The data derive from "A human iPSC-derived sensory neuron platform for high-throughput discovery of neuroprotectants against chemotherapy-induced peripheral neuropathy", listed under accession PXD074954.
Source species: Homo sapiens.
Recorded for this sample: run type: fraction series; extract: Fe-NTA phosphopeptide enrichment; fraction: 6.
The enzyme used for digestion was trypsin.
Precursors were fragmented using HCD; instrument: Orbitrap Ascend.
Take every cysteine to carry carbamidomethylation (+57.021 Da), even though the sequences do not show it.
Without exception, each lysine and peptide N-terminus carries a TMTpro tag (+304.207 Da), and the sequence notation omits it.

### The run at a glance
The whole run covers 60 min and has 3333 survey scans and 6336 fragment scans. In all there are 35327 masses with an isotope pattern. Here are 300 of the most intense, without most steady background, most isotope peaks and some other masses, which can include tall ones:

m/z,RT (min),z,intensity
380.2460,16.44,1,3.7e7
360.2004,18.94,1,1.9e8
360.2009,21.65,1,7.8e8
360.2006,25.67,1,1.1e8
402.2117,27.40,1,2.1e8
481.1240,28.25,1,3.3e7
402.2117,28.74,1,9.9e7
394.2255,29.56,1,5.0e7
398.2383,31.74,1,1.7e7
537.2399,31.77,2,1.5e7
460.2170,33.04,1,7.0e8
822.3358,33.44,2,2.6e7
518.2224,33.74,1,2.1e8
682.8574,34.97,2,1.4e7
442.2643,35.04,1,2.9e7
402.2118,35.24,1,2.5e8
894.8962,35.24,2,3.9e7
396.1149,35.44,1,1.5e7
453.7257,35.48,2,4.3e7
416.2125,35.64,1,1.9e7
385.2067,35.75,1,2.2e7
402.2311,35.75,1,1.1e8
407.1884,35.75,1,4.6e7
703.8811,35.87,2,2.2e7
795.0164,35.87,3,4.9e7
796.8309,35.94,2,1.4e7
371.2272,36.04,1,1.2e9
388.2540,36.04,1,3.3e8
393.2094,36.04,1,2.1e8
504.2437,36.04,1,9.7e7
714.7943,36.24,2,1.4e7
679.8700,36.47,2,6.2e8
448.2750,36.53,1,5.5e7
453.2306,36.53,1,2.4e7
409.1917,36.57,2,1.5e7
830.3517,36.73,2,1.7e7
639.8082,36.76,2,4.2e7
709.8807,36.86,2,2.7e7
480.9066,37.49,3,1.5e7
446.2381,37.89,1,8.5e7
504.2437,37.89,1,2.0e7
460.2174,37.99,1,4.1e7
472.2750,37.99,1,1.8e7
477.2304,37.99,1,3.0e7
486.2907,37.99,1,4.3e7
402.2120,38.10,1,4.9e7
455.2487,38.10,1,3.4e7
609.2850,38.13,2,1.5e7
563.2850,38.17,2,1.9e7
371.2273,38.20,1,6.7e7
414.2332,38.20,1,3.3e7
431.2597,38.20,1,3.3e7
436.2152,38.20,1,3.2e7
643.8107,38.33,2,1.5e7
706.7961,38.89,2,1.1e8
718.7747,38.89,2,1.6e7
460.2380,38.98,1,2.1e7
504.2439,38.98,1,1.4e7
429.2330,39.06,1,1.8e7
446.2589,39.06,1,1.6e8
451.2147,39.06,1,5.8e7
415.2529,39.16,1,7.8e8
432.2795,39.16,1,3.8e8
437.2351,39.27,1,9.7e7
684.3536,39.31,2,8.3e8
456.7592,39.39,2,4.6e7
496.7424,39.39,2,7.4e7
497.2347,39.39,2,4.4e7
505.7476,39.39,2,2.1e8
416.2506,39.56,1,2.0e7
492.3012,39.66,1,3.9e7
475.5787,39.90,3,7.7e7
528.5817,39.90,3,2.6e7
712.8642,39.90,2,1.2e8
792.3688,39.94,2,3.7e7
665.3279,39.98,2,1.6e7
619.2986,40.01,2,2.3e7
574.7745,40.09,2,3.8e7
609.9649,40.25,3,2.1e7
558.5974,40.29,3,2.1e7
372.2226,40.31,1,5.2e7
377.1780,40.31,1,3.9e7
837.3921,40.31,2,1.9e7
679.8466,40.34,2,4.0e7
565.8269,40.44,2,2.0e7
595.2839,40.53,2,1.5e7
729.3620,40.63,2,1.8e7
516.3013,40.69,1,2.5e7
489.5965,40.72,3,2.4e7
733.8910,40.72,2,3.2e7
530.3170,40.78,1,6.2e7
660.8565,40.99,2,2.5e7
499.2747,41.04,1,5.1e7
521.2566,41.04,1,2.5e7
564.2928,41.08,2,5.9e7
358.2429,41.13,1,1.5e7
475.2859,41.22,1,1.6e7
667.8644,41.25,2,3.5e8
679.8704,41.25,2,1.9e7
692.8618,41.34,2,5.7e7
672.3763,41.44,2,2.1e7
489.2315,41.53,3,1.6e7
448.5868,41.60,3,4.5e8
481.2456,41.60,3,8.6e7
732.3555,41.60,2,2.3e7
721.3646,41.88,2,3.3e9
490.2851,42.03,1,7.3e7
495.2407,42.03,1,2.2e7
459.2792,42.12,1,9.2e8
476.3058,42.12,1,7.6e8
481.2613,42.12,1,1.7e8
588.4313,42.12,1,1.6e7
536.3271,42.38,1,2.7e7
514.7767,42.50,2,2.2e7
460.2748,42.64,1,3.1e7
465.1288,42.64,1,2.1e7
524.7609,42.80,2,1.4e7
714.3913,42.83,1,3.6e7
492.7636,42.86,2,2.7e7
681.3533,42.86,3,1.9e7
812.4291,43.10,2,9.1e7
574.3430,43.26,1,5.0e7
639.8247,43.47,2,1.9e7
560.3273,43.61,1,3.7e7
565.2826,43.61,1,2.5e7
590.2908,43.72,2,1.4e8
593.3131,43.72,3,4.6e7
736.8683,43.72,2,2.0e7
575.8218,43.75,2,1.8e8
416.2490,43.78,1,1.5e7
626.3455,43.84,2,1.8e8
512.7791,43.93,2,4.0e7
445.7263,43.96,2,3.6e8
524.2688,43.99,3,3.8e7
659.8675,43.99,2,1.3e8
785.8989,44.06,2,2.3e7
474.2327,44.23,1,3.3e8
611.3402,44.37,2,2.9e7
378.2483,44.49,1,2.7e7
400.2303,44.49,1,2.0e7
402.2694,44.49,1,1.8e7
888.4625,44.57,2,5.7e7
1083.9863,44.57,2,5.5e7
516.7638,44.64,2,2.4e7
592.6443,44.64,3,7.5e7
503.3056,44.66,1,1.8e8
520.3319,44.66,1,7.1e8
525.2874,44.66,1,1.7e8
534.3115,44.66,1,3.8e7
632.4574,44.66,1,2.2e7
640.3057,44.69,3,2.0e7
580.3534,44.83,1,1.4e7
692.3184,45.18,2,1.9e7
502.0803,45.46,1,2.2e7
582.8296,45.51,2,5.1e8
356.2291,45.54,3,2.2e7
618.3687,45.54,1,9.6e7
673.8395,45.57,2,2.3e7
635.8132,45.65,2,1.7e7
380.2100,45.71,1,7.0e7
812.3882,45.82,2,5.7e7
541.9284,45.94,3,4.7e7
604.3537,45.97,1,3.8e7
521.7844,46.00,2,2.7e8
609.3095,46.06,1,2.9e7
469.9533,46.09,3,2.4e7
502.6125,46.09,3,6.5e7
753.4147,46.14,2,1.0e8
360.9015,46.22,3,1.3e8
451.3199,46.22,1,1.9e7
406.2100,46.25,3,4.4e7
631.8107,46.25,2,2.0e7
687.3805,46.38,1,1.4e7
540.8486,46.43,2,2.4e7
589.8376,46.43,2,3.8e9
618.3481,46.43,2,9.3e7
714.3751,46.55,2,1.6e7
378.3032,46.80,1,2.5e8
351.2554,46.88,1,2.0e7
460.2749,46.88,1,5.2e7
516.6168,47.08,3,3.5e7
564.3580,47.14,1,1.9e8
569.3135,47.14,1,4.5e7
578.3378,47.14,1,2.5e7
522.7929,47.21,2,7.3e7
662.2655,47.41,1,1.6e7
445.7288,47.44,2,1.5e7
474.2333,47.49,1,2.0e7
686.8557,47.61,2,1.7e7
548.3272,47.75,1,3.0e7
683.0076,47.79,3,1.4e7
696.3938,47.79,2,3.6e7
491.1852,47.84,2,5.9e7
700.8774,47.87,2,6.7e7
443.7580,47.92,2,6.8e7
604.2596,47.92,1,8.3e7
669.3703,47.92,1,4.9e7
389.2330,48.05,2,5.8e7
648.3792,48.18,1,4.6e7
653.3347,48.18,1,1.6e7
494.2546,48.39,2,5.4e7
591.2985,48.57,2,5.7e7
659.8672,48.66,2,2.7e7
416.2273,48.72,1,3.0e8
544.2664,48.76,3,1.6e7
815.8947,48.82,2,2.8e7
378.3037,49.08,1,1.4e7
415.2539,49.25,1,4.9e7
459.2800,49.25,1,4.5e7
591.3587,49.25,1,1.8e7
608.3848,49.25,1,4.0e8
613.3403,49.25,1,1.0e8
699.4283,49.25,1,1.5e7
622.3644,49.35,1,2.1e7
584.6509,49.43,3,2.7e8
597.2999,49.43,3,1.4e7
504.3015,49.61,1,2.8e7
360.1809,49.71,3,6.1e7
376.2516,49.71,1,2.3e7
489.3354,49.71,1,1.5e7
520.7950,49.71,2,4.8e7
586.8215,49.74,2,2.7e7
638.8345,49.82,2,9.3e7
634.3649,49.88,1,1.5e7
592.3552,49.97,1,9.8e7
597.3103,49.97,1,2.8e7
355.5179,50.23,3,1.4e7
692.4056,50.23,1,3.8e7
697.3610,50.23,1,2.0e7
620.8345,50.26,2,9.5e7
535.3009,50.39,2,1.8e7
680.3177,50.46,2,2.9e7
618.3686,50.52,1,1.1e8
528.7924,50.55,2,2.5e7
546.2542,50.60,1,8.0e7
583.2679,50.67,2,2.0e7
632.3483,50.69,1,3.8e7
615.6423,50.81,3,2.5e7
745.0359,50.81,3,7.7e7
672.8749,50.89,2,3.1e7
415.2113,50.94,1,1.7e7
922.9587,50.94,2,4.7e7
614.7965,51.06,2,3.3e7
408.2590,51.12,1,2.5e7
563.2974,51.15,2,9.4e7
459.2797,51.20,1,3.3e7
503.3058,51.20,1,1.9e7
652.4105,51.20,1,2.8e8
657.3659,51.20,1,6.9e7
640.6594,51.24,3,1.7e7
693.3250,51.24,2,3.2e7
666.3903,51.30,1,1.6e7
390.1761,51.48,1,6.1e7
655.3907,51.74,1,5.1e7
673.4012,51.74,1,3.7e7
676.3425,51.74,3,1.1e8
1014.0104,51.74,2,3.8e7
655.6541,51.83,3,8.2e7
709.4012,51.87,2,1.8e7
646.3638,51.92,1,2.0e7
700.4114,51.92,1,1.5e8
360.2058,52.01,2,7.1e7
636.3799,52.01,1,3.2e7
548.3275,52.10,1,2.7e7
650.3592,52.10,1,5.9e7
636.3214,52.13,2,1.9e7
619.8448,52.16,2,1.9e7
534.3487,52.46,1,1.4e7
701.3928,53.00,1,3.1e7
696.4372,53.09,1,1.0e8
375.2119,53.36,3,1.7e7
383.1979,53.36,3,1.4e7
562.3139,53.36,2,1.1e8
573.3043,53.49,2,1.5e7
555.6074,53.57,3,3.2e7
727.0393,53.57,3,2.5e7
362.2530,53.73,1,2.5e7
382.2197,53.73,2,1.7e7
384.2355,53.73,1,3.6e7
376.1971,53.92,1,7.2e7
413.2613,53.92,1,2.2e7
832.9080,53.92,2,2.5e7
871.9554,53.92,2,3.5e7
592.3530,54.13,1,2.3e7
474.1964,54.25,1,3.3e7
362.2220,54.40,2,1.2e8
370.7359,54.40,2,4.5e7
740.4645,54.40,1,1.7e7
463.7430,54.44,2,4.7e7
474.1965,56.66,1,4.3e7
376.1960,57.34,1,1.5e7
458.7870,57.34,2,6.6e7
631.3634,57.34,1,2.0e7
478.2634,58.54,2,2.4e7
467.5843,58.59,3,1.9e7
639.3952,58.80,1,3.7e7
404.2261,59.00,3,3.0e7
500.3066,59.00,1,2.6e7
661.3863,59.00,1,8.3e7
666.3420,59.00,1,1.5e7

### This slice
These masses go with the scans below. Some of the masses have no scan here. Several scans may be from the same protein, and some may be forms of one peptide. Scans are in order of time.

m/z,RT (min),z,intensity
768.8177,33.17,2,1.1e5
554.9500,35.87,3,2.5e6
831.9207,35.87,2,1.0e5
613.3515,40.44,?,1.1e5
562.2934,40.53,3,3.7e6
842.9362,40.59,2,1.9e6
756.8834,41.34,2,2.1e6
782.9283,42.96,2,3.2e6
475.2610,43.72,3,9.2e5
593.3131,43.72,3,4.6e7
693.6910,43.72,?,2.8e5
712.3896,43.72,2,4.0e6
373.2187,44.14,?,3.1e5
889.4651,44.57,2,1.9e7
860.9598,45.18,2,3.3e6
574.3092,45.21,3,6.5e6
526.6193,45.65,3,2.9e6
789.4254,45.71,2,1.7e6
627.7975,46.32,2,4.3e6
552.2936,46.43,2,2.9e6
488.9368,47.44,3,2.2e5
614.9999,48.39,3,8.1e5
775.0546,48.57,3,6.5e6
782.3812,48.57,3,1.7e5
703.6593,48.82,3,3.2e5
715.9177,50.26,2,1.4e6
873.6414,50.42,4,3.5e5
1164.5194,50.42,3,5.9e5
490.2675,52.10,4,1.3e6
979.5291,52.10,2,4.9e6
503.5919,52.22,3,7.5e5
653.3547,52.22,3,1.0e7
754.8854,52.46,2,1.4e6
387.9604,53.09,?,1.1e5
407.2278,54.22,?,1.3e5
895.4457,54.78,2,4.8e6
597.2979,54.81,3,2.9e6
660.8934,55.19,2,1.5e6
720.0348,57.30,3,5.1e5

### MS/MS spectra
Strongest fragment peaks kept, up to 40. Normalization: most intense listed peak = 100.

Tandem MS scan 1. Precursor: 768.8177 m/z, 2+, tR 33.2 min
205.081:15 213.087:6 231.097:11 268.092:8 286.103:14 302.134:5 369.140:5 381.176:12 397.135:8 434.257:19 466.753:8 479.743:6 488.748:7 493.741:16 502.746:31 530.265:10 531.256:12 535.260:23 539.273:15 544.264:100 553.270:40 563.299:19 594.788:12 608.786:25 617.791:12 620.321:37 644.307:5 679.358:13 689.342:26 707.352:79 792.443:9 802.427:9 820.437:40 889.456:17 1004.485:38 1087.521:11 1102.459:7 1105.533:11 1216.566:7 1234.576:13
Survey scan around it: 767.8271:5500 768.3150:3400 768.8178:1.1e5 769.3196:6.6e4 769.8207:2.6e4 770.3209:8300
Fragment assignments:
205.081 → y2
213.087 → int(TE-H2O)
231.097 → int(TE)
302.134 → int(TEA)
434.257 → b1
563.299 → b2
620.321 → b3
679.358 → a4
689.342 → b4-H2O
707.352 → b4
792.443 → a5
802.427 → b5-H2O
820.437 → b5
889.456 → b6-H3PO4
1004.485 → b7-H3PO4
1102.459 → b7
1105.533 → b8-H3PO4
1234.576 → b9-H3PO4
Best hit: EEGSLS[Phospho]DTEAD
Match probability: 0.99
From: Leucine-rich repeat-containing protein 47 (LRRC47, Q8N1G4)

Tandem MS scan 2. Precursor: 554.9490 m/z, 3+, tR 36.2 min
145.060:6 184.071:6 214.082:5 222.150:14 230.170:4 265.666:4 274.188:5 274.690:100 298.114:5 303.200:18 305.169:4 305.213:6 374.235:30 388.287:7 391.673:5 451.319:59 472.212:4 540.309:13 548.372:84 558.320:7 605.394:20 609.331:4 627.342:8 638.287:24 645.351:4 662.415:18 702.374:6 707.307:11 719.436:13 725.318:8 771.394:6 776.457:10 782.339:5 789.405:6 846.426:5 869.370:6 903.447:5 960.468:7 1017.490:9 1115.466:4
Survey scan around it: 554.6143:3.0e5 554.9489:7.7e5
Fragment assignments:
145.060 → int(SG)
274.690 → y2++
303.200 → y3++
305.213 → intact tag
451.319 → y1
472.212 → b1
548.372 → y2
558.320 → b3-H3PO4
605.394 → y3
638.287 → b3-H2O
645.351 → b4-H3PO4
662.415 → y4
702.374 → b5-H3PO4
719.436 → y5
725.318 → b4-H2O
776.457 → y6
782.339 → b5-H2O
789.405 → b6-H3PO4
846.426 → b7-H3PO4
869.370 → b6-H2O
903.447 → b8-H3PO4
960.468 → b9-H3PO4
1017.490 → b10-H3PO4
1115.466 → b10
Best hit: S[Phospho]PSSGSGGGGPK
Match probability: 0.99
From: Zinc finger protein 777 (ZNF777, Q9ULD5)

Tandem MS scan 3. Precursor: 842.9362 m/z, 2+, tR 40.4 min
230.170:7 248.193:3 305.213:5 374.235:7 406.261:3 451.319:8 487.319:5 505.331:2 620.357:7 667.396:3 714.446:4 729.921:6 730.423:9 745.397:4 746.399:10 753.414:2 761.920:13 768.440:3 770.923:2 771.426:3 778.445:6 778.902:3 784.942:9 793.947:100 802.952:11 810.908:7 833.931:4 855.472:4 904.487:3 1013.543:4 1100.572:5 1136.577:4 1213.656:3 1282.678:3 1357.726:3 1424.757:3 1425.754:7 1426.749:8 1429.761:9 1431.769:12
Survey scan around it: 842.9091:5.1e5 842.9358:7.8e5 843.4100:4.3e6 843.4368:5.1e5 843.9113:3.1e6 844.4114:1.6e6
Fragment assignments:
305.213 → intact tag
451.319 → y1
487.319 → b2-H3PO4
667.396 → y3
768.440 → y4
793.947 → precursor-H3PO4++
833.931 → precursor-H2O++
855.472 → y5
1013.543 → y7
1100.572 → y8
1136.577 → b9-H3PO4
1213.656 → y9
Best hit: S[Phospho]ISGTSTSEK
Match probability: 0.99
From: Ras GTPase-activating protein nGAP (RASAL2, Q9UJF2)

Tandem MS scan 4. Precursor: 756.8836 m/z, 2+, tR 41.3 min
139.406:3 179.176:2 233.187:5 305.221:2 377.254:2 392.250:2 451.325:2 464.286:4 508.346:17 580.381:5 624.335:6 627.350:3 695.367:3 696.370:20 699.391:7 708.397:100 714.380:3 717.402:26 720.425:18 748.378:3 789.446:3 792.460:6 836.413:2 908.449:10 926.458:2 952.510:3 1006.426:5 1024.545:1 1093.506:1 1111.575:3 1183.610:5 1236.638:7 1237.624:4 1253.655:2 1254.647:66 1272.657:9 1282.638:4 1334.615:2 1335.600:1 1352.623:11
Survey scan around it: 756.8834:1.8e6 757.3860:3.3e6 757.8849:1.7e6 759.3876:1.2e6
Fragment assignments: no assignments
Best hit: not identified

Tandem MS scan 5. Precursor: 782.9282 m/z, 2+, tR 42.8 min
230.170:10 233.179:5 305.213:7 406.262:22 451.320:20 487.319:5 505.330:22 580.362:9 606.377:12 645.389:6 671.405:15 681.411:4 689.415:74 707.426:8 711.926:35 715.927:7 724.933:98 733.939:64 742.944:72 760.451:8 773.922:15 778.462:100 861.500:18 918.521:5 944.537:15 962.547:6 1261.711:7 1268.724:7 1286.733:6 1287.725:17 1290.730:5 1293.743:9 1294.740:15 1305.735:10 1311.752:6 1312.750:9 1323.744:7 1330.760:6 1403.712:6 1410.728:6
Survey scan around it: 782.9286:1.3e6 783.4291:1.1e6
Fragment assignments:
305.213 → intact tag
406.262 → b1
451.320 → y1
487.319 → b2-H2O
505.330 → b2
580.362 → y2
606.377 → b3
681.411 → y3
689.415 → b4-H3PO4
733.939 → precursor-H3PO4++
760.451 → y4-H2O
773.922 → precursor-H2O++
778.462 → y4
861.500 → y5-H3PO4
962.547 → y6-H3PO4
Best hit: TVTT[Phospho]PTEK
Match probability: 0.99
From: Opioid growth factor receptor-like protein 1 (OGFRL1, Q5TC84)

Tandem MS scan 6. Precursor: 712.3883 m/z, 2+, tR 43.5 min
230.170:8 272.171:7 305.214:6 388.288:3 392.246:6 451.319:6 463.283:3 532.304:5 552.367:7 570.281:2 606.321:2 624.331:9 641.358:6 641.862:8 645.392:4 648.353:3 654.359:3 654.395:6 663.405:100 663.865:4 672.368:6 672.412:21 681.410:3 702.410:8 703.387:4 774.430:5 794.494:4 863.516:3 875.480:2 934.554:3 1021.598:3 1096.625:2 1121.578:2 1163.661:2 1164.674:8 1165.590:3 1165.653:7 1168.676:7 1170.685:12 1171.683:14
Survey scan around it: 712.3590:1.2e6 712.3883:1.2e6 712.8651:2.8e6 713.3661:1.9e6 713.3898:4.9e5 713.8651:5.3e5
Fragment assignments:
305.214 → intact tag
392.246 → b1
451.319 → y1
463.283 → b2
532.304 → b3-H3PO4
552.367 → y2
645.392 → b4-H3PO4
663.405 → precursor-H3PO4++
681.410 → y3
703.387 → precursor-H2O++
774.430 → b5-H3PO4
794.494 → y4
863.516 → y5-H3PO4
875.480 → b6-H3PO4
934.554 → y6-H3PO4
Best hit: SAS[Phospho]LETK
Match probability: 0.98
From: Tight junction protein 1 (TJP1, Q07157)

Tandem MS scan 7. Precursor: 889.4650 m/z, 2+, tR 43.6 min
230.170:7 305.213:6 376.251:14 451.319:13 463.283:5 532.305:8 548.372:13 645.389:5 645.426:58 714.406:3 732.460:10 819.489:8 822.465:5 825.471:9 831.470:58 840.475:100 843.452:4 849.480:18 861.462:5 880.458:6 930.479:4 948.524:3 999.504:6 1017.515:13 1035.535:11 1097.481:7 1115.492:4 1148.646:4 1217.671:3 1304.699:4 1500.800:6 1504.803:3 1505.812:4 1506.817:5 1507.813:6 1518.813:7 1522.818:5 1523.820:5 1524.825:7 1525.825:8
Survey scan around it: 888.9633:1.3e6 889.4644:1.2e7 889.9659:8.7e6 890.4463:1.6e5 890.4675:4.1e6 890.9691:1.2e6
Fragment assignments:
305.213 → intact tag
376.251 → b1
451.319 → y1
463.283 → b2
532.305 → b3-H3PO4
548.372 → y2
645.389 → b4-H3PO4
645.426 → y3
732.460 → y4
819.489 → y5
840.475 → precursor-H3PO4++
861.462 → b6-H3PO4
880.458 → precursor-H2O++
948.524 → y6
1035.535 → b8-H3PO4
1115.492 → b8-H2O
1148.646 → y8
1217.671 → y9-H3PO4
1304.699 → y10-H3PO4
Best hit: ASS[Phospho]LSESSPPK
Match probability: 0.98
From: LIM domain and actin-binding protein 1 (LIMA1, Q9UHB6)

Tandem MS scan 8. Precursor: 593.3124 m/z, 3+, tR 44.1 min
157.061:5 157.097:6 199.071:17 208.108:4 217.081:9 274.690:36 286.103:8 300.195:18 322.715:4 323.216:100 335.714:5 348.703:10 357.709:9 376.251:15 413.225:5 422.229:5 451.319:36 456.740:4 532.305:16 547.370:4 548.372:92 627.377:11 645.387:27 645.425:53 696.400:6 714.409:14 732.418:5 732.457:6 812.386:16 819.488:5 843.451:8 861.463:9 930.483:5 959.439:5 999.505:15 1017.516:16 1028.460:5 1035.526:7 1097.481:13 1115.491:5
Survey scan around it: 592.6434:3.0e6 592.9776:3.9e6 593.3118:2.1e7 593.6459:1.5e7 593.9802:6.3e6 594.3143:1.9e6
The same neutral mass as scan 7, in a different charge state and at about the same time. The peaks in common include scan 7's b1, y1, y2, y3, y4 and y5.
Fragment assignments:
199.071 → int(SE-H2O)
217.081 → int(SE)
274.690 → y2++
323.216 → y3++
376.251 → b1
451.319 → y1
532.305 → b3-H3PO4
548.372 → y2
645.387 → b4-H3PO4
645.425 → y3
732.418 → b5-H3PO4
732.457 → y4
812.386 → b5-H2O
819.488 → y5
861.463 → b6-H3PO4
959.439 → b6
1028.460 → b7-H2O
1035.526 → b8-H3PO4
1115.491 → b8-H2O
Best hit: ASS[Phospho]LSESSPPK
Match probability: 0.60
Lower-ranked matches: AS[Phospho]SLSESSPPK (prob. 0.35)
Positional isomers that this scan does not fully resolve.
From: LIM domain and actin-binding protein 1 (LIMA1, Q9UHB6)

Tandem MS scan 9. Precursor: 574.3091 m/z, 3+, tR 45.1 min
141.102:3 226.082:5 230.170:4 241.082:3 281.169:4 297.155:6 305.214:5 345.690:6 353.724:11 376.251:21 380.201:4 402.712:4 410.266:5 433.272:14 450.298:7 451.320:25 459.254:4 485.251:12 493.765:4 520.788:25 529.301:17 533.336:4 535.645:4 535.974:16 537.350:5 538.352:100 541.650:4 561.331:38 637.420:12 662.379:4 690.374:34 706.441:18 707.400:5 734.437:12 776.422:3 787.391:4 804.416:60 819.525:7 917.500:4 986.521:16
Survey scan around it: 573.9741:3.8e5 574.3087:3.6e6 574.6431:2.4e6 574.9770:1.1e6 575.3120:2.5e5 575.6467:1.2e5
Fragment assignments:
305.214 → intact tag
353.724 → y4-H3PO4++
376.251 → b1
402.712 → y4++
410.266 → y5-H3PO4++
433.272 → b2
451.320 → y1
459.254 → y5++
533.336 → a3
538.352 → y2
541.650 → precursor-H3PO4+++
561.331 → b3
637.420 → y3
662.379 → a4
690.374 → b4
706.441 → y4-H3PO4
776.422 → a5
787.391 → b5-NH3
804.416 → b5
819.525 → y5-H3PO4
917.500 → b6
986.521 → b7-H3PO4
Best hit: AGQENIS[Phospho]VSK
Match probability: 0.99
From: Sodium/potassium-transporting ATPase subunit alpha-2 (ATP1A2, P50993)

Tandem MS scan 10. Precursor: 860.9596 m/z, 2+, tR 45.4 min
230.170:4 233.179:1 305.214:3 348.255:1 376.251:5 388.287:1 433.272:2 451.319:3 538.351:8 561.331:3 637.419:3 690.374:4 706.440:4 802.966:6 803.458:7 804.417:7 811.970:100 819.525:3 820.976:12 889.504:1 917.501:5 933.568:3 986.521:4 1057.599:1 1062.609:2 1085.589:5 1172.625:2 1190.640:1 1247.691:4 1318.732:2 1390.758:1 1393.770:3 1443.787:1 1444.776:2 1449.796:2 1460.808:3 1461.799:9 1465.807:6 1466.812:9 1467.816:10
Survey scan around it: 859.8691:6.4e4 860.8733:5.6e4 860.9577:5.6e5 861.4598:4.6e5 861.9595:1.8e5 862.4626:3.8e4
Same neutral mass as scan 9, at another charge and at about the same time. Shared peaks include that scan's b2, b3, b4, b5, b6, y1, y2 and y3.
Fragment assignments:
305.214 → intact tag
348.255 → a1
376.251 → b1
433.272 → b2
451.319 → y1
538.351 → y2
561.331 → b3
637.419 → y3
690.374 → b4
706.440 → y4-H3PO4
804.417 → b5
811.970 → precursor-H3PO4++
819.525 → y5-H3PO4
889.504 → a6
917.501 → b6
933.568 → y6-H3PO4
986.521 → b7-H3PO4
1062.609 → y7-H3PO4
1085.589 → b8-H3PO4
1172.625 → b9-H3PO4
1247.691 → y9-H3PO4
Best hit: AGQENIS[Phospho]VSK
Match probability: 0.99
From: Sodium/potassium-transporting ATPase subunit alpha-2 (ATP1A2, P50993)

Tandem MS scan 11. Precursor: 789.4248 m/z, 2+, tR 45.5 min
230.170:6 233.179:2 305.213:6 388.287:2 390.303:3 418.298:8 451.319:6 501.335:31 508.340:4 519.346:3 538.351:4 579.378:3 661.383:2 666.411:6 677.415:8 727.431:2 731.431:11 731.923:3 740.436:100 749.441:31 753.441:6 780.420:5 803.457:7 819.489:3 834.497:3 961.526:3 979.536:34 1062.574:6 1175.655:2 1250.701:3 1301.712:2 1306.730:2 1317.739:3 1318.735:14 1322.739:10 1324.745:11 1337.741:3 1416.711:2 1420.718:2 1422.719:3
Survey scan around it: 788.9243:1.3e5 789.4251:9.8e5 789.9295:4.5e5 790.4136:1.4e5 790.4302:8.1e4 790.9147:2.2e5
Fragment assignments:
305.213 → intact tag
390.303 → a1
418.298 → b1
451.319 → y1
501.335 → b2-H3PO4
538.351 → y2
666.411 → y3
727.431 → b4-H3PO4
740.436 → precursor-H3PO4++
753.441 → y4
780.420 → precursor-H2O++
961.526 → y6-H2O
979.536 → y6
1062.574 → y7-H3PO4
Best hit: LT[Phospho]PESQSK
Match probability: 0.99
From: Isoform 2 of Synaptojanin-1 (SYNJ1, O43426-2) (or a close relative)

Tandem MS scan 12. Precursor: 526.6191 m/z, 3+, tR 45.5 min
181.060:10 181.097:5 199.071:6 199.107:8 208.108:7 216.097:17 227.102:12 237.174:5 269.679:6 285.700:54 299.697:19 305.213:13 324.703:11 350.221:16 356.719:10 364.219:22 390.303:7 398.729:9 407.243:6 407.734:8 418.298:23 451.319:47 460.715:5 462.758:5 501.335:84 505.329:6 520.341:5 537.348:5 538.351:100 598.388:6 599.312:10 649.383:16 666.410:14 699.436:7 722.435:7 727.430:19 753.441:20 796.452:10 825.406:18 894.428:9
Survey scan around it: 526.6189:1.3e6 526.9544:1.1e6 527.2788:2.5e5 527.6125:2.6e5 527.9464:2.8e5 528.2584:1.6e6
The same neutral mass as scan 11, in a different charge state and at about the same time. The peaks in common include that scan's b1, y1, y2, y3 and y4.
Fragment assignments:
199.107 → int(PE-CO)
216.097 → int(SQ)
227.102 → int(PE)
269.679 → y2++
305.213 → intact tag
324.703 → y3-H2O++
390.303 → a1
418.298 → b1
451.319 → y1
501.335 → b2-H3PO4
520.341 → y2-H2O
538.351 → y2
598.388 → b3-H3PO4
599.312 → b2
649.383 → y3-NH3
666.410 → y3
727.430 → b4-H3PO4
753.441 → y4
825.406 → b4
894.428 → b5-H2O
Best hit: LT[Phospho]PESQSK
Match probability: 0.99
From: Isoform 2 of Synaptojanin-1 (SYNJ1, O43426-2) (or a close relative)

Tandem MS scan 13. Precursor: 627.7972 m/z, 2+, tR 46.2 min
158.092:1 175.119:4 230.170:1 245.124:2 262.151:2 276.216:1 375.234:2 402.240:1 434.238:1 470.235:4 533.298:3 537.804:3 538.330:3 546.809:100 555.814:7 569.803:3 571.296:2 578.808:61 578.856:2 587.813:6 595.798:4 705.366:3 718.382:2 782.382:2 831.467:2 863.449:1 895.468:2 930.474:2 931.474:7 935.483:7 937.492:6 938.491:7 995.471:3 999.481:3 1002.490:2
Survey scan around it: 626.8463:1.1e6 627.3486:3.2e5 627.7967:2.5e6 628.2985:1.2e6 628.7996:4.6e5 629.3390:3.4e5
Fragment assignments:
158.092 → y1-NH3
175.119 → y1
245.124 → y2-NH3
262.151 → y2
375.234 → y3
578.808 → precursor-H3PO4++
595.798 → precursor-CH4SO++
705.366 → y7-H3PO4
782.382 → b5-H3PO4
895.468 → b6-H3PO4
Best hit: M[Oxidation]GFGS[Phospho]ISR
Match probability: 0.99
From: Kazrin (KAZN, Q674X7)

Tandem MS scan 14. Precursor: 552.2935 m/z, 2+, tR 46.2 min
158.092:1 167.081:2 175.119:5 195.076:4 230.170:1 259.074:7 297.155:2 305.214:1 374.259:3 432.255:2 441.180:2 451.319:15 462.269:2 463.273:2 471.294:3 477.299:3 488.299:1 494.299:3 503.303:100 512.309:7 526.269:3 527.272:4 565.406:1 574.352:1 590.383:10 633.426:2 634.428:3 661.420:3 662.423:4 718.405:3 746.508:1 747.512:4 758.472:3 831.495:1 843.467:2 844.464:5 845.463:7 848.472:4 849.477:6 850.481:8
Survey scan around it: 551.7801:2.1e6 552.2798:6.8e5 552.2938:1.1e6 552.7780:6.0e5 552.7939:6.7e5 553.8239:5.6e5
Fragment assignments: no assignments
Best hit: no confident match

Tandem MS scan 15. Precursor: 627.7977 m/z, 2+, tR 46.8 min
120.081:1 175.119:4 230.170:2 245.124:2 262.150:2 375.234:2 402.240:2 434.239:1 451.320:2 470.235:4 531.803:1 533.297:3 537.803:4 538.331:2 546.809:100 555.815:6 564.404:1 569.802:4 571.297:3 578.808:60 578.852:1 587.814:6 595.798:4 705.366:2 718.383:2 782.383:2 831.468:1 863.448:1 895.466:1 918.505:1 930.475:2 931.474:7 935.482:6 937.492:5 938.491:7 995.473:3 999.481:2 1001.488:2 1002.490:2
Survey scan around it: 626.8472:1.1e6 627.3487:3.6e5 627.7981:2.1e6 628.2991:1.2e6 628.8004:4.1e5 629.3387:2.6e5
Same precursor as scan 13. The peaks in common include scan 13's y1, y2 and y3.
Fragment assignments:
120.081 → imm F
175.119 → y1
245.124 → y2-NH3
262.150 → y2
375.234 → y3
578.808 → precursor-H3PO4++
595.798 → precursor-CH4SO++
705.366 → y7-H3PO4
782.383 → b5-H3PO4
895.466 → b6-H3PO4
Best hit: M[Oxidation]GFGS[Phospho]ISR
Match probability: 0.99
From: Kazrin (KAZN, Q674X7)

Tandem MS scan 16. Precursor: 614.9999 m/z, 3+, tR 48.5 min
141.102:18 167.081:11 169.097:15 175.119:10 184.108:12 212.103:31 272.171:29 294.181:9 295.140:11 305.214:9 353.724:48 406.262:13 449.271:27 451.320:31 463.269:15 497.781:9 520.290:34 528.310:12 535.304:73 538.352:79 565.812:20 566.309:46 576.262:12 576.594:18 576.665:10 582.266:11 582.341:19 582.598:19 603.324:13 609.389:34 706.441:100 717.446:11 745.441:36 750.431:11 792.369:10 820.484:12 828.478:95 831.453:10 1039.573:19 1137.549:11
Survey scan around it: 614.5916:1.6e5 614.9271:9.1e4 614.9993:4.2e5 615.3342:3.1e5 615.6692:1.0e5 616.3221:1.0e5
Fragment assignments:
141.102 → int(PA-CO)
169.097 → int(PA)
184.108 → int(PN-CO)
212.103 → int(PN)
305.214 → intact tag
353.724 → y4++
406.262 → b1
451.320 → y1
535.304 → b2
538.352 → y2
582.341 → precursor-H3PO4+++
609.389 → y3
706.441 → y4
717.446 → a4
745.441 → b4
820.484 → y5
828.478 → b5-H3PO4
1039.573 → b7-H3PO4
1137.549 → b7
Best hit: TEPLT[Phospho]PNPASK
Match probability: 0.99
From: Chromodomain-helicase-DNA-binding protein 9 (CHD9, Q3L8U1)

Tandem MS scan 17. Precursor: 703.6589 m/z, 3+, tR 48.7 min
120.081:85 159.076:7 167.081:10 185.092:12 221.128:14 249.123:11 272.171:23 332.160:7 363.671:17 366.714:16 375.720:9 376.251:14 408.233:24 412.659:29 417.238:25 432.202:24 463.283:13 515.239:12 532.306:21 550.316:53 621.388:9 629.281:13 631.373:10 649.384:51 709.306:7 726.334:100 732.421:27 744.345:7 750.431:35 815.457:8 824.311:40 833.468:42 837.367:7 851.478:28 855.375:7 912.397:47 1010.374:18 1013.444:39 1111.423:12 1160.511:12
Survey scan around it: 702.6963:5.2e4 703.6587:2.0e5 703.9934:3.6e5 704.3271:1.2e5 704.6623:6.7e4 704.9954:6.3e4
Fragment assignments:
120.081 → imm F
159.076 → int(TG)
221.128 → int(TF-CO)
249.123 → int(TF)
272.171 → y2
363.671 → y6-H3PO4++
376.251 → b1
412.659 → y6++
432.202 → y3
463.283 → b2
515.239 → y4-H3PO4
532.306 → b3-H2O
550.316 → b3
621.388 → a4
629.281 → y5-H3PO4
631.373 → b4-H2O
649.384 → b4
726.334 → y6-H3PO4
732.421 → b5-H2O
750.431 → b5
824.311 → y6
833.468 → b6-H2O
851.478 → b6
855.375 → y7-H3PO4
912.397 → y8-H3PO4
1010.374 → y8
1013.444 → y9-H3PO4
1111.423 → y9
1160.511 → y10-H3PO4
Best hit: ASSVTTFTGEPNT[Phospho]CPR
Match probability: 0.99
From: Cysteine-rich protein 2 (CRIP2, P52943)

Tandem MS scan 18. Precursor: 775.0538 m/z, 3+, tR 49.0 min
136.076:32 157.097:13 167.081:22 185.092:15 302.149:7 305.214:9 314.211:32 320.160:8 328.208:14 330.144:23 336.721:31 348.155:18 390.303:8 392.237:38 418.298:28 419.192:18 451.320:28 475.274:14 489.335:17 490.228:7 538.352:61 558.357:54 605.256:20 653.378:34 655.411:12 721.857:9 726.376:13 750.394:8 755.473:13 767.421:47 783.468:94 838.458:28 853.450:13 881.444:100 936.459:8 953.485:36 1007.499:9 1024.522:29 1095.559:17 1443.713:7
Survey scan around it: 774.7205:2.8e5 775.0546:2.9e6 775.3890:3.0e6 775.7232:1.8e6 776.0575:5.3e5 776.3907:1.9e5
Fragment assignments:
136.076 → imm Y
157.097 → int(PS-CO)
167.081 → int(PS-H2O)
185.092 → int(PS)
305.214 → intact tag
330.144 → int(PSY-H2O)
348.155 → int(PSY)
390.303 → a1
418.298 → b1
419.192 → int(PSYA)
451.320 → y1
489.335 → b2
490.228 → int(PSYAA)
538.352 → y2
558.357 → b3-H3PO4
605.256 → int(PSYAAD)
653.378 → y3
655.411 → b4-H3PO4
721.857 → y11++
750.394 → y4-NH3
767.421 → y4
783.468 → b5-H3PO4
838.458 → y5
853.450 → a5
881.444 → b5
936.459 → y6-NH3
953.485 → y6
1007.499 → y7-NH3
1024.522 → y7
1095.559 → y8
Best hit: LAS[Phospho]PQPSYAADANDSK
Match probability: 0.99
From: Transcription factor Gibbin (AHDC1, Q5TGY3)

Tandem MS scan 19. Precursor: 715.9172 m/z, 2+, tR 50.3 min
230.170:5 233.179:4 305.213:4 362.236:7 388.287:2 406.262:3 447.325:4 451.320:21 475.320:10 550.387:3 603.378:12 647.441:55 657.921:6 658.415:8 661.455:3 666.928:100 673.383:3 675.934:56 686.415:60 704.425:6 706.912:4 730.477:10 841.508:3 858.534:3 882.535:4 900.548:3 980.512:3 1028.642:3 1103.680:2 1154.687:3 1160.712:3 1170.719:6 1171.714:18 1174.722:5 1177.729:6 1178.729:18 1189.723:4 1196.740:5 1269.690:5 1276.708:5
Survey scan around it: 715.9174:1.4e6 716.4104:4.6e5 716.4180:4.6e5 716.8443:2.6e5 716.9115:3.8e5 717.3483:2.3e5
Fragment assignments:
305.213 → intact tag
362.236 → b1
447.325 → a2
451.320 → y1
475.320 → b2
550.387 → y2
603.378 → b3
647.441 → y3
666.928 → precursor-H3PO4++
686.415 → b4-H3PO4
706.912 → precursor-H2O++
730.477 → y4-H3PO4
858.534 → y5-H3PO4
882.535 → b6-H3PO4
980.512 → b6
Best hit: GLQT[Phospho]PVK
Match probability: 0.99
From: Synemin (SYNM, O15061)

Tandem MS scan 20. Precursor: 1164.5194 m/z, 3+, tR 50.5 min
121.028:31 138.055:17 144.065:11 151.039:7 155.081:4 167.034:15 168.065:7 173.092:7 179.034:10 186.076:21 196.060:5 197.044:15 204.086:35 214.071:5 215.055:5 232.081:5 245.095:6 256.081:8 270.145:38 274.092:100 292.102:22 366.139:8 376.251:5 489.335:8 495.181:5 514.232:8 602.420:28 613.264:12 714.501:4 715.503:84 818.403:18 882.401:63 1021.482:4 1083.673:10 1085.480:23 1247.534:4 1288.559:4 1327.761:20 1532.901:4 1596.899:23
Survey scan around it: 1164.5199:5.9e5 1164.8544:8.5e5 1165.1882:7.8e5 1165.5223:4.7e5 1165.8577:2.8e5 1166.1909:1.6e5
Fragment assignments:
138.055 → HexNAc fragment oxonium
144.065 → HexNAc fragment oxonium
155.081 → y2-H2O
168.065 → HexNAc-2H2O oxonium
173.092 → y2
186.076 → HexNAc-H2O oxonium
204.086 → HexNAc oxonium
245.095 → int(PM[Oxidation])
270.145 → y3
274.092 → NeuAc-H2O oxonium
292.102 → NeuAc oxonium
366.139 → HexHexNAc oxonium
376.251 → b1
489.335 → b2
514.232 → y5
602.420 → b3
613.264 → int(PPSSPM[Oxidation])
715.503 → b4
818.403 → y9-CH4SO
882.401 → y9
1083.673 → b8
1327.761 → b10
1596.899 → Y0
Best hit: ALLIPPSSPM[Oxidation]PGP, carrying O-linked sugar of composition HexNAc2Hex2NeuAc4 (+1894.646 Da) at an undetermined site
Match probability: 0.90
From: Brevican core protein (BCAN, Q96GW7)

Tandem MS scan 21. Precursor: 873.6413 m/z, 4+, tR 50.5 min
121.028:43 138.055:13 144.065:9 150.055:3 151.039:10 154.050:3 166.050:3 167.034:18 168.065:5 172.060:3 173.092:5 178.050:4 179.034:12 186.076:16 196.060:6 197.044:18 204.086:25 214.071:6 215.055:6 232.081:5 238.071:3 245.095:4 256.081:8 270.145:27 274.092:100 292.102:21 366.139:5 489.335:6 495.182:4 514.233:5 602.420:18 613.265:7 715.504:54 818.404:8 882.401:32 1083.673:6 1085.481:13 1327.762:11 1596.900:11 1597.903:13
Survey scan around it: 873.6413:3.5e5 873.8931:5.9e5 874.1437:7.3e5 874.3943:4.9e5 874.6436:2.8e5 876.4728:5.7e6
Fragment assignments:
138.055 → HexNAc fragment oxonium
144.065 → HexNAc fragment oxonium
168.065 → HexNAc-2H2O oxonium
173.092 → y2
186.076 → HexNAc-H2O oxonium
204.086 → HexNAc oxonium
245.095 → int(PM[Oxidation])
270.145 → y3
274.092 → NeuAc-H2O oxonium
292.102 → NeuAc oxonium
366.139 → HexHexNAc oxonium
489.335 → b2
514.233 → y5
602.420 → b3
613.265 → int(PPSSPM[Oxidation])
715.504 → b4
818.404 → y9-CH4SO
882.401 → y9
1083.673 → b8
1327.762 → b10
1596.900 → Y0
1597.903 → Y0 iso1
Best hit: ALLIPPSSPM[Oxidation]PGP with O-linked sugar of composition HexNAc2Hex2NeuAc4 (+1894.646 Da) (unlocalised)
Match probability: 0.90
From: Brevican core protein (BCAN, Q96GW7)

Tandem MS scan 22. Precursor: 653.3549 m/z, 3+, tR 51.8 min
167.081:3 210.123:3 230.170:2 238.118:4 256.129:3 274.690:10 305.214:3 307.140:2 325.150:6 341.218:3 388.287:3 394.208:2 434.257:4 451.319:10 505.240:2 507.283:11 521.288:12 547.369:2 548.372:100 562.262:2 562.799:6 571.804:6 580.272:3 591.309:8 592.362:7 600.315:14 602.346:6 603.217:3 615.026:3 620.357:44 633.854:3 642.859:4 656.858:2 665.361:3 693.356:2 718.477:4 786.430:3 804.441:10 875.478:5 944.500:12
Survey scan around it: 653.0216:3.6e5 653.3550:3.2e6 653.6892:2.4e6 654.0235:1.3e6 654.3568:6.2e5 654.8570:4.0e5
Fragment assignments:
238.118 → int(PSA-H2O)
256.129 → int(PSA)
274.690 → y2++
305.214 → intact tag
434.257 → b1
451.319 → y1
521.288 → b2
548.372 → y2
592.362 → a3
602.346 → b3-H2O
620.357 → b3
718.477 → y4
786.430 → b5-H2O
804.441 → b5
875.478 → b6
944.500 → b7-H3PO4
Best hit: ESVPSAS[Phospho]PTGIPK
Match probability: 0.90
Lower-ranked matches: ESVPSASPT[Phospho]GIPK (prob. 0.05)
Positional isomers that this scan does not fully resolve.
From: Intermembrane lipid transfer protein VPS13D (VPS13D, Q5THJ4)

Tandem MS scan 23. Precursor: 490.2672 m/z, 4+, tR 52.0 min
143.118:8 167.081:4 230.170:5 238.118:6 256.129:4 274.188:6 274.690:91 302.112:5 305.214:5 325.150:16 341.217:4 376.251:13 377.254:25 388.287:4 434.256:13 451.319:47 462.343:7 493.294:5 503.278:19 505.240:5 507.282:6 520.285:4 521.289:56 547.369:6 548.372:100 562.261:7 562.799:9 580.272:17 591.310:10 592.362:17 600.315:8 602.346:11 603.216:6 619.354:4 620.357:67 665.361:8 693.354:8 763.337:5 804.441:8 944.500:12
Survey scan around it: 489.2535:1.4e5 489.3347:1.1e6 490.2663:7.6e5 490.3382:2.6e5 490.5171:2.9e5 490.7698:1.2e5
The same neutral mass as scan 22, at another charge and at about the same time. Recurring here: scan 22's b1, b2, b3, b5, y1, y2 and y2++.
Fragment assignments:
238.118 → int(PSA-H2O)
256.129 → int(PSA)
274.690 → y2++
305.214 → intact tag
434.256 → b1
451.319 → y1
493.294 → a2
503.278 → b2-H2O
521.289 → b2
548.372 → y2
592.362 → a3
602.346 → b3-H2O
620.357 → b3
804.441 → b5
944.500 → b7-H3PO4
Best hit: ESVPSAS[Phospho]PTGIPK
Match probability: 0.85
Lower-ranked matches: ESVPSASPT[Phospho]GIPK (prob. 0.10)
Positional isomers that this scan does not fully resolve.
From: Intermembrane lipid transfer protein VPS13D (VPS13D, Q5THJ4)

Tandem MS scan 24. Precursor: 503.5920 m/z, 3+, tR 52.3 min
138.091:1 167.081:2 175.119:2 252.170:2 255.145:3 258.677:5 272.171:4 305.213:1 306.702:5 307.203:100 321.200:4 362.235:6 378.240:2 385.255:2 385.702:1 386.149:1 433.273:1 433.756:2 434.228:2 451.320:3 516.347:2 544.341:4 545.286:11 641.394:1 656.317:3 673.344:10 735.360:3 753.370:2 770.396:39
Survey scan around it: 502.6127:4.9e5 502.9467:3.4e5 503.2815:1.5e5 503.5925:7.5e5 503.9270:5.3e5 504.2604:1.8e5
Fragment assignments:
175.119 → y1
255.145 → y2-NH3
272.171 → y2
305.213 → intact tag
362.235 → b1
385.255 → y3
385.702 → y6++
386.149 → int(PQC)
434.228 → y7++
544.341 → b3-H3PO4
545.286 → y4
641.394 → b4-H3PO4
656.317 → y5-NH3
673.344 → y5
753.370 → y6-NH3
770.396 → y6
Best hit: GLS[Phospho]PPQCLPR
Match probability: 0.99
From: SAM and SH3 domain-containing protein 1 (SASH1, O94885)

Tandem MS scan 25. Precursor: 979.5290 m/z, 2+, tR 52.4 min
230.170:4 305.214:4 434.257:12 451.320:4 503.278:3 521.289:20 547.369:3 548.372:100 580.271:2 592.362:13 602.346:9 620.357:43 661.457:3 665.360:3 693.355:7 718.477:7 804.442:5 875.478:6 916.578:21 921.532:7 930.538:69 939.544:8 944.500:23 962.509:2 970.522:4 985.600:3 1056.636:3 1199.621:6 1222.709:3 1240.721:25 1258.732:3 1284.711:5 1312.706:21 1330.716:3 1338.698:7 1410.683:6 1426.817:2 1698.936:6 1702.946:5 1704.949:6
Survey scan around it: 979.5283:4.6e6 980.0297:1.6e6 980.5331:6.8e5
Same neutral mass as scan 22, at another charge. Recurring here: scan 22's b1, b2, b3, b5, b6, y1, y2 and y4.
Fragment assignments:
305.214 → intact tag
434.257 → b1
451.320 → y1
503.278 → b2-H2O
521.289 → b2
548.372 → y2
592.362 → a3
602.346 → b3-H2O
620.357 → b3
661.457 → y3
718.477 → y4
804.442 → b5
875.478 → b6
916.578 → y6
930.538 → precursor-H3PO4++
944.500 → b7-H3PO4
970.522 → precursor-H2O++
985.600 → y7-H3PO4
1056.636 → y8-H3PO4
1199.621 → b10-H3PO4
1240.721 → y10-H3PO4
1312.706 → b11-H3PO4
1338.698 → y10
1410.683 → b11
1426.817 → y12-H3PO4
Best hit: ESVPSAS[Phospho]PTGIPK
Match probability: 0.98
From: Intermembrane lipid transfer protein VPS13D (VPS13D, Q5THJ4)

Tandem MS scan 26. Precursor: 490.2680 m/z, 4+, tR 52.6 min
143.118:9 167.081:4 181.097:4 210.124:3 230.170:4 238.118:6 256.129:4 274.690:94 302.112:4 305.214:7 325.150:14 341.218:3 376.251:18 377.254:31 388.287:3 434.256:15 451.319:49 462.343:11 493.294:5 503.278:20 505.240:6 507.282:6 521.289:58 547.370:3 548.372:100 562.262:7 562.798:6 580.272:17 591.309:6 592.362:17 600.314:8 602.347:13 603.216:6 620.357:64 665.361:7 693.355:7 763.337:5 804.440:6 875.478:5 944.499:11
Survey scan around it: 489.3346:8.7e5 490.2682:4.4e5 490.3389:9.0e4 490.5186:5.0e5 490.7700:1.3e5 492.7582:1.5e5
Same neutral mass as scan 22, in a different charge state. Recurring here: that scan's b1, b2, b3, b5, b6, y1, y2 and y2++.
Fragment assignments:
238.118 → int(PSA-H2O)
256.129 → int(PSA)
274.690 → y2++
305.214 → intact tag
434.256 → b1
451.319 → y1
493.294 → a2
503.278 → b2-H2O
521.289 → b2
548.372 → y2
592.362 → a3
602.347 → b3-H2O
620.357 → b3
804.440 → b5
875.478 → b6
944.499 → b7-H3PO4
Best hit: ESVPSAS[Phospho]PTGIPK
Match probability: 0.85
Lower-ranked matches: ESVPSASPT[Phospho]GIPK (prob. 0.10)
Positional isomers that this scan does not fully resolve.
From: Intermembrane lipid transfer protein VPS13D (VPS13D, Q5THJ4)

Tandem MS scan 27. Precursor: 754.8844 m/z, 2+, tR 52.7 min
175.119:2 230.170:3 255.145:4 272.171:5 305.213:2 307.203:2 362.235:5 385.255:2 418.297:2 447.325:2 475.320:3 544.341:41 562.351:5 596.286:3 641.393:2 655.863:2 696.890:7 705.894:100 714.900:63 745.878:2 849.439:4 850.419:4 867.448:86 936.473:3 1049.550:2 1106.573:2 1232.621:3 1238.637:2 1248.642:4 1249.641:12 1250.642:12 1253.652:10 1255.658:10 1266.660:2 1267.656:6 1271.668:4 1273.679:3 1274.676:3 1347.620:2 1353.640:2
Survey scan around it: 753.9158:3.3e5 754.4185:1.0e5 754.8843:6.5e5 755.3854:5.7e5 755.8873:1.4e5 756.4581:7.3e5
Same neutral mass as scan 24, in a different charge state and at about the same time. Recurring here: that scan's b1, y1, y2 and y3.
Fragment assignments:
175.119 → y1
255.145 → y2-NH3
272.171 → y2
305.213 → intact tag
362.235 → b1
385.255 → y3
447.325 → a2
475.320 → b2
544.341 → b3-H3PO4
596.286 → int(PPQCL)
641.393 → b4-H3PO4
705.894 → precursor-H3PO4++
745.878 → precursor-H2O++
850.419 → y7-NH3
867.448 → y7
936.473 → y8-H3PO4
1049.550 → y9-H3PO4
Best hit: GLS[Phospho]PPQCLPR
Match probability: 0.99
From: SAM and SH3 domain-containing protein 1 (SASH1, O94885)

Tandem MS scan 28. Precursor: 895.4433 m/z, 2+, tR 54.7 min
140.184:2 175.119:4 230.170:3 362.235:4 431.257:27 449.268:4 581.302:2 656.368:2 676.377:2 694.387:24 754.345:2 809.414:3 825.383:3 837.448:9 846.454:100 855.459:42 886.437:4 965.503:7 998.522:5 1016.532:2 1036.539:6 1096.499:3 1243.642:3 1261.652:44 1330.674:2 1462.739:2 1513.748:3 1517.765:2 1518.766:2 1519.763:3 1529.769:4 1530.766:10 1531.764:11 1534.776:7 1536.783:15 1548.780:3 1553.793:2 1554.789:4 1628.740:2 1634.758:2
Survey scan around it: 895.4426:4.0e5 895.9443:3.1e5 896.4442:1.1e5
Fragment assignments:
175.119 → y1
362.235 → b1
431.257 → b2-H3PO4
581.302 → y5
656.368 → b4-H3PO4
676.377 → y6-H2O
694.387 → y6
754.345 → b4
809.414 → y7
825.383 → b5
846.454 → precursor-H3PO4++
886.437 → precursor-H2O++
965.503 → y9
998.522 → b8-H3PO4
1036.539 → y10
1096.499 → b8
1243.642 → y12-H2O
1261.652 → y12
1330.674 → y13-H3PO4
Best hit: GS[Phospho]PQAGVDLSFATR
Match probability: 0.99
From: Beta-1-syntrophin (SNTB1, Q13884)

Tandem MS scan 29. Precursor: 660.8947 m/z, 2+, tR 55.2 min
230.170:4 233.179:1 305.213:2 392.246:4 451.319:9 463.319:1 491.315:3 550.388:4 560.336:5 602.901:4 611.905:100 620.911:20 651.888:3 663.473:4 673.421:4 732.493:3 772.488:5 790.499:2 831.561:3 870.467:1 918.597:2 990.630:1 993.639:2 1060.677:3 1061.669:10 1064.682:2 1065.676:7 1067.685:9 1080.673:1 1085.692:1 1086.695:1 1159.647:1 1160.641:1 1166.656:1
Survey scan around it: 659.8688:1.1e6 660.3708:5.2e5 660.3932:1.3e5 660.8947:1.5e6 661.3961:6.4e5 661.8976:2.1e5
Fragment assignments: no assignments
Best hit: no peptide assigned

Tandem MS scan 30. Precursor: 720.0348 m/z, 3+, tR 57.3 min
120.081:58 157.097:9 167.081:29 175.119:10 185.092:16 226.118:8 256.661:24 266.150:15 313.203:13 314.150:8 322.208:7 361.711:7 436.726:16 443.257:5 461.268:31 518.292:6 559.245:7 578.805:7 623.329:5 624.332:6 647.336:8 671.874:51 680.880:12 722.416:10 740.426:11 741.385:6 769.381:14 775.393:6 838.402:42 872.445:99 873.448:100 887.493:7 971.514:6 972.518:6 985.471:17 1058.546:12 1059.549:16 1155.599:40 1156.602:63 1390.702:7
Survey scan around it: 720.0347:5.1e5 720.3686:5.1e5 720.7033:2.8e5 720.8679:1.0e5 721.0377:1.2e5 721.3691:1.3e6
Fragment assignments:
120.081 → imm F
157.097 → int(PS-CO)
167.081 → int(PS-H2O)
175.119 → y1
185.092 → int(PS)
226.118 → int(PQ)
436.726 → y7++
461.268 → b2-H3PO4
518.292 → y4
559.245 → b2
647.336 → y5
741.385 → a4
769.381 → b4
775.393 → y6
838.402 → b5-H2O
872.445 → y7
873.448 → y7 iso1
971.514 → y8
972.518 → y8 iso1
985.471 → b6-H2O
1058.546 → y9
1059.549 → y9 iso1
1155.599 → y10
Best hit: SS[Phospho]PLSFPSVPQEETLR
Match probability: 0.75
Lower-ranked matches: S[Phospho]SPLSFPSVPQEETLR (prob. 0.10)
Positional isomers that this scan does not fully resolve.
From: Zinc finger protein 777 (ZNF777, Q9ULD5)

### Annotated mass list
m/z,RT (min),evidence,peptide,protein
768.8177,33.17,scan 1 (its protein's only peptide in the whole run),EEGSLS[Phospho]DTEAD,LRRC47 (rests on one peptide)
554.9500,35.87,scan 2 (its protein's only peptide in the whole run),S[Phospho]PSSGSGGGGPK,ZNF777 (rests on one peptide)
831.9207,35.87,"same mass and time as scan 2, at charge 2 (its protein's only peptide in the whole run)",S[Phospho]PSSGSGGGGPK,ZNF777 (rests on one peptide)
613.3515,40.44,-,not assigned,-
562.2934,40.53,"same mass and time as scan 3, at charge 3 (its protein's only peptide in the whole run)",S[Phospho]ISGTSTSEK,RASAL2 (rests on one peptide)
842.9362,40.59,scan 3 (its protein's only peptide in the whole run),S[Phospho]ISGTSTSEK,RASAL2 (rests on one peptide)
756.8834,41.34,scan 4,not assigned,-
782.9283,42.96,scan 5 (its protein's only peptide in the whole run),TVTT[Phospho]PTEK,OGFRL1 (rests on one peptide)
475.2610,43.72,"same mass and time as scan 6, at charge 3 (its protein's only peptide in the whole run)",SAS[Phospho]LETK,TJP1 (rests on one peptide)
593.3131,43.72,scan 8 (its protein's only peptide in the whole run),ASS[Phospho]LSESSPPK (site uncertain),LIMA1 (rests on one peptide)
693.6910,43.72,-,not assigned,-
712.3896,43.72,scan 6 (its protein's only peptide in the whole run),SAS[Phospho]LETK,TJP1 (rests on one peptide)
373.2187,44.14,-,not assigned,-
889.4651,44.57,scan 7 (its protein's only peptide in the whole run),ASS[Phospho]LSESSPPK,LIMA1 (rests on one peptide)
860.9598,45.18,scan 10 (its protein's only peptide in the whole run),AGQENIS[Phospho]VSK,ATP1A2 (rests on one peptide)
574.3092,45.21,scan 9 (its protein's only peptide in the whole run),AGQENIS[Phospho]VSK,ATP1A2 (rests on one peptide)
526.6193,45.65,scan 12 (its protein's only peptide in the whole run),LT[Phospho]PESQSK,SYNJ1 (or a close relative) (rests on one peptide)
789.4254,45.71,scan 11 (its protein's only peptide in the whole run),LT[Phospho]PESQSK,SYNJ1 (or a close relative) (rests on one peptide)
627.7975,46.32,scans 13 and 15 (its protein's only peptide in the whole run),M[Oxidation]GFGS[Phospho]ISR,KAZN (rests on one peptide)
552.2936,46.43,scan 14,not assigned,-
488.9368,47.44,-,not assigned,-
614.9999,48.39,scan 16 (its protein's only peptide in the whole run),TEPLT[Phospho]PNPASK,CHD9 (rests on one peptide)
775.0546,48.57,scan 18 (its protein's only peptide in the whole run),LAS[Phospho]PQPSYAADANDSK,AHDC1 (rests on one peptide)
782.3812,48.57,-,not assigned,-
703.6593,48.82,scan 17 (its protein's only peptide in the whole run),ASSVTTFTGEPNT[Phospho]CPR,CRIP2 (rests on one peptide)
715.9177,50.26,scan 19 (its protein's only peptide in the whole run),GLQT[Phospho]PVK,SYNM (rests on one peptide)
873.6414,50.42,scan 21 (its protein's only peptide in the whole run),ALLIPPSSPM[Oxidation]PGP with O-linked sugar of composition HexNAc2Hex2NeuAc4 (+1894.646 Da); the site is not settled,BCAN (rests on one peptide)
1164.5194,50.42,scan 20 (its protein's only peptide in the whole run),ALLIPPSSPM[Oxidation]PGP + O-linked sugar of composition HexNAc2Hex2NeuAc4 (+1894.646 Da) (site open),BCAN (rests on one peptide)
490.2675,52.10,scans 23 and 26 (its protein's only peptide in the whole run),ESVPSAS[Phospho]PTGIPK (site uncertain),VPS13D (rests on one peptide)
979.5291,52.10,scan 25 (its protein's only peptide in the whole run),ESVPSAS[Phospho]PTGIPK,VPS13D (rests on one peptide)
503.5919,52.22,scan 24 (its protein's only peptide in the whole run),GLS[Phospho]PPQCLPR,SASH1 (rests on one peptide)
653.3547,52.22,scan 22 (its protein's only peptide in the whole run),ESVPSAS[Phospho]PTGIPK (site uncertain),VPS13D (rests on one peptide)
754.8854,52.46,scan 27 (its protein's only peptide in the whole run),GLS[Phospho]PPQCLPR,SASH1 (rests on one peptide)
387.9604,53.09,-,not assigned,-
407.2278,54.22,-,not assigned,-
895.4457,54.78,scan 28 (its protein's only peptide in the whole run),GS[Phospho]PQAGVDLSFATR,SNTB1 (rests on one peptide)
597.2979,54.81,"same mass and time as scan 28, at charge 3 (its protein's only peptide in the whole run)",GS[Phospho]PQAGVDLSFATR,SNTB1 (rests on one peptide)
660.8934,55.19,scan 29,not assigned,-
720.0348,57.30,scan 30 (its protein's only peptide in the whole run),SS[Phospho]PLSFPSVPQEETLR (site uncertain),ZNF777 (rests on one peptide)

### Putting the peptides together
- Scans 2 and 30: 2 peptides of Zinc finger protein 777 (ZNF777, Q9ULD5). These scans cover residues 6-21 and 623-634 of its 831 residues.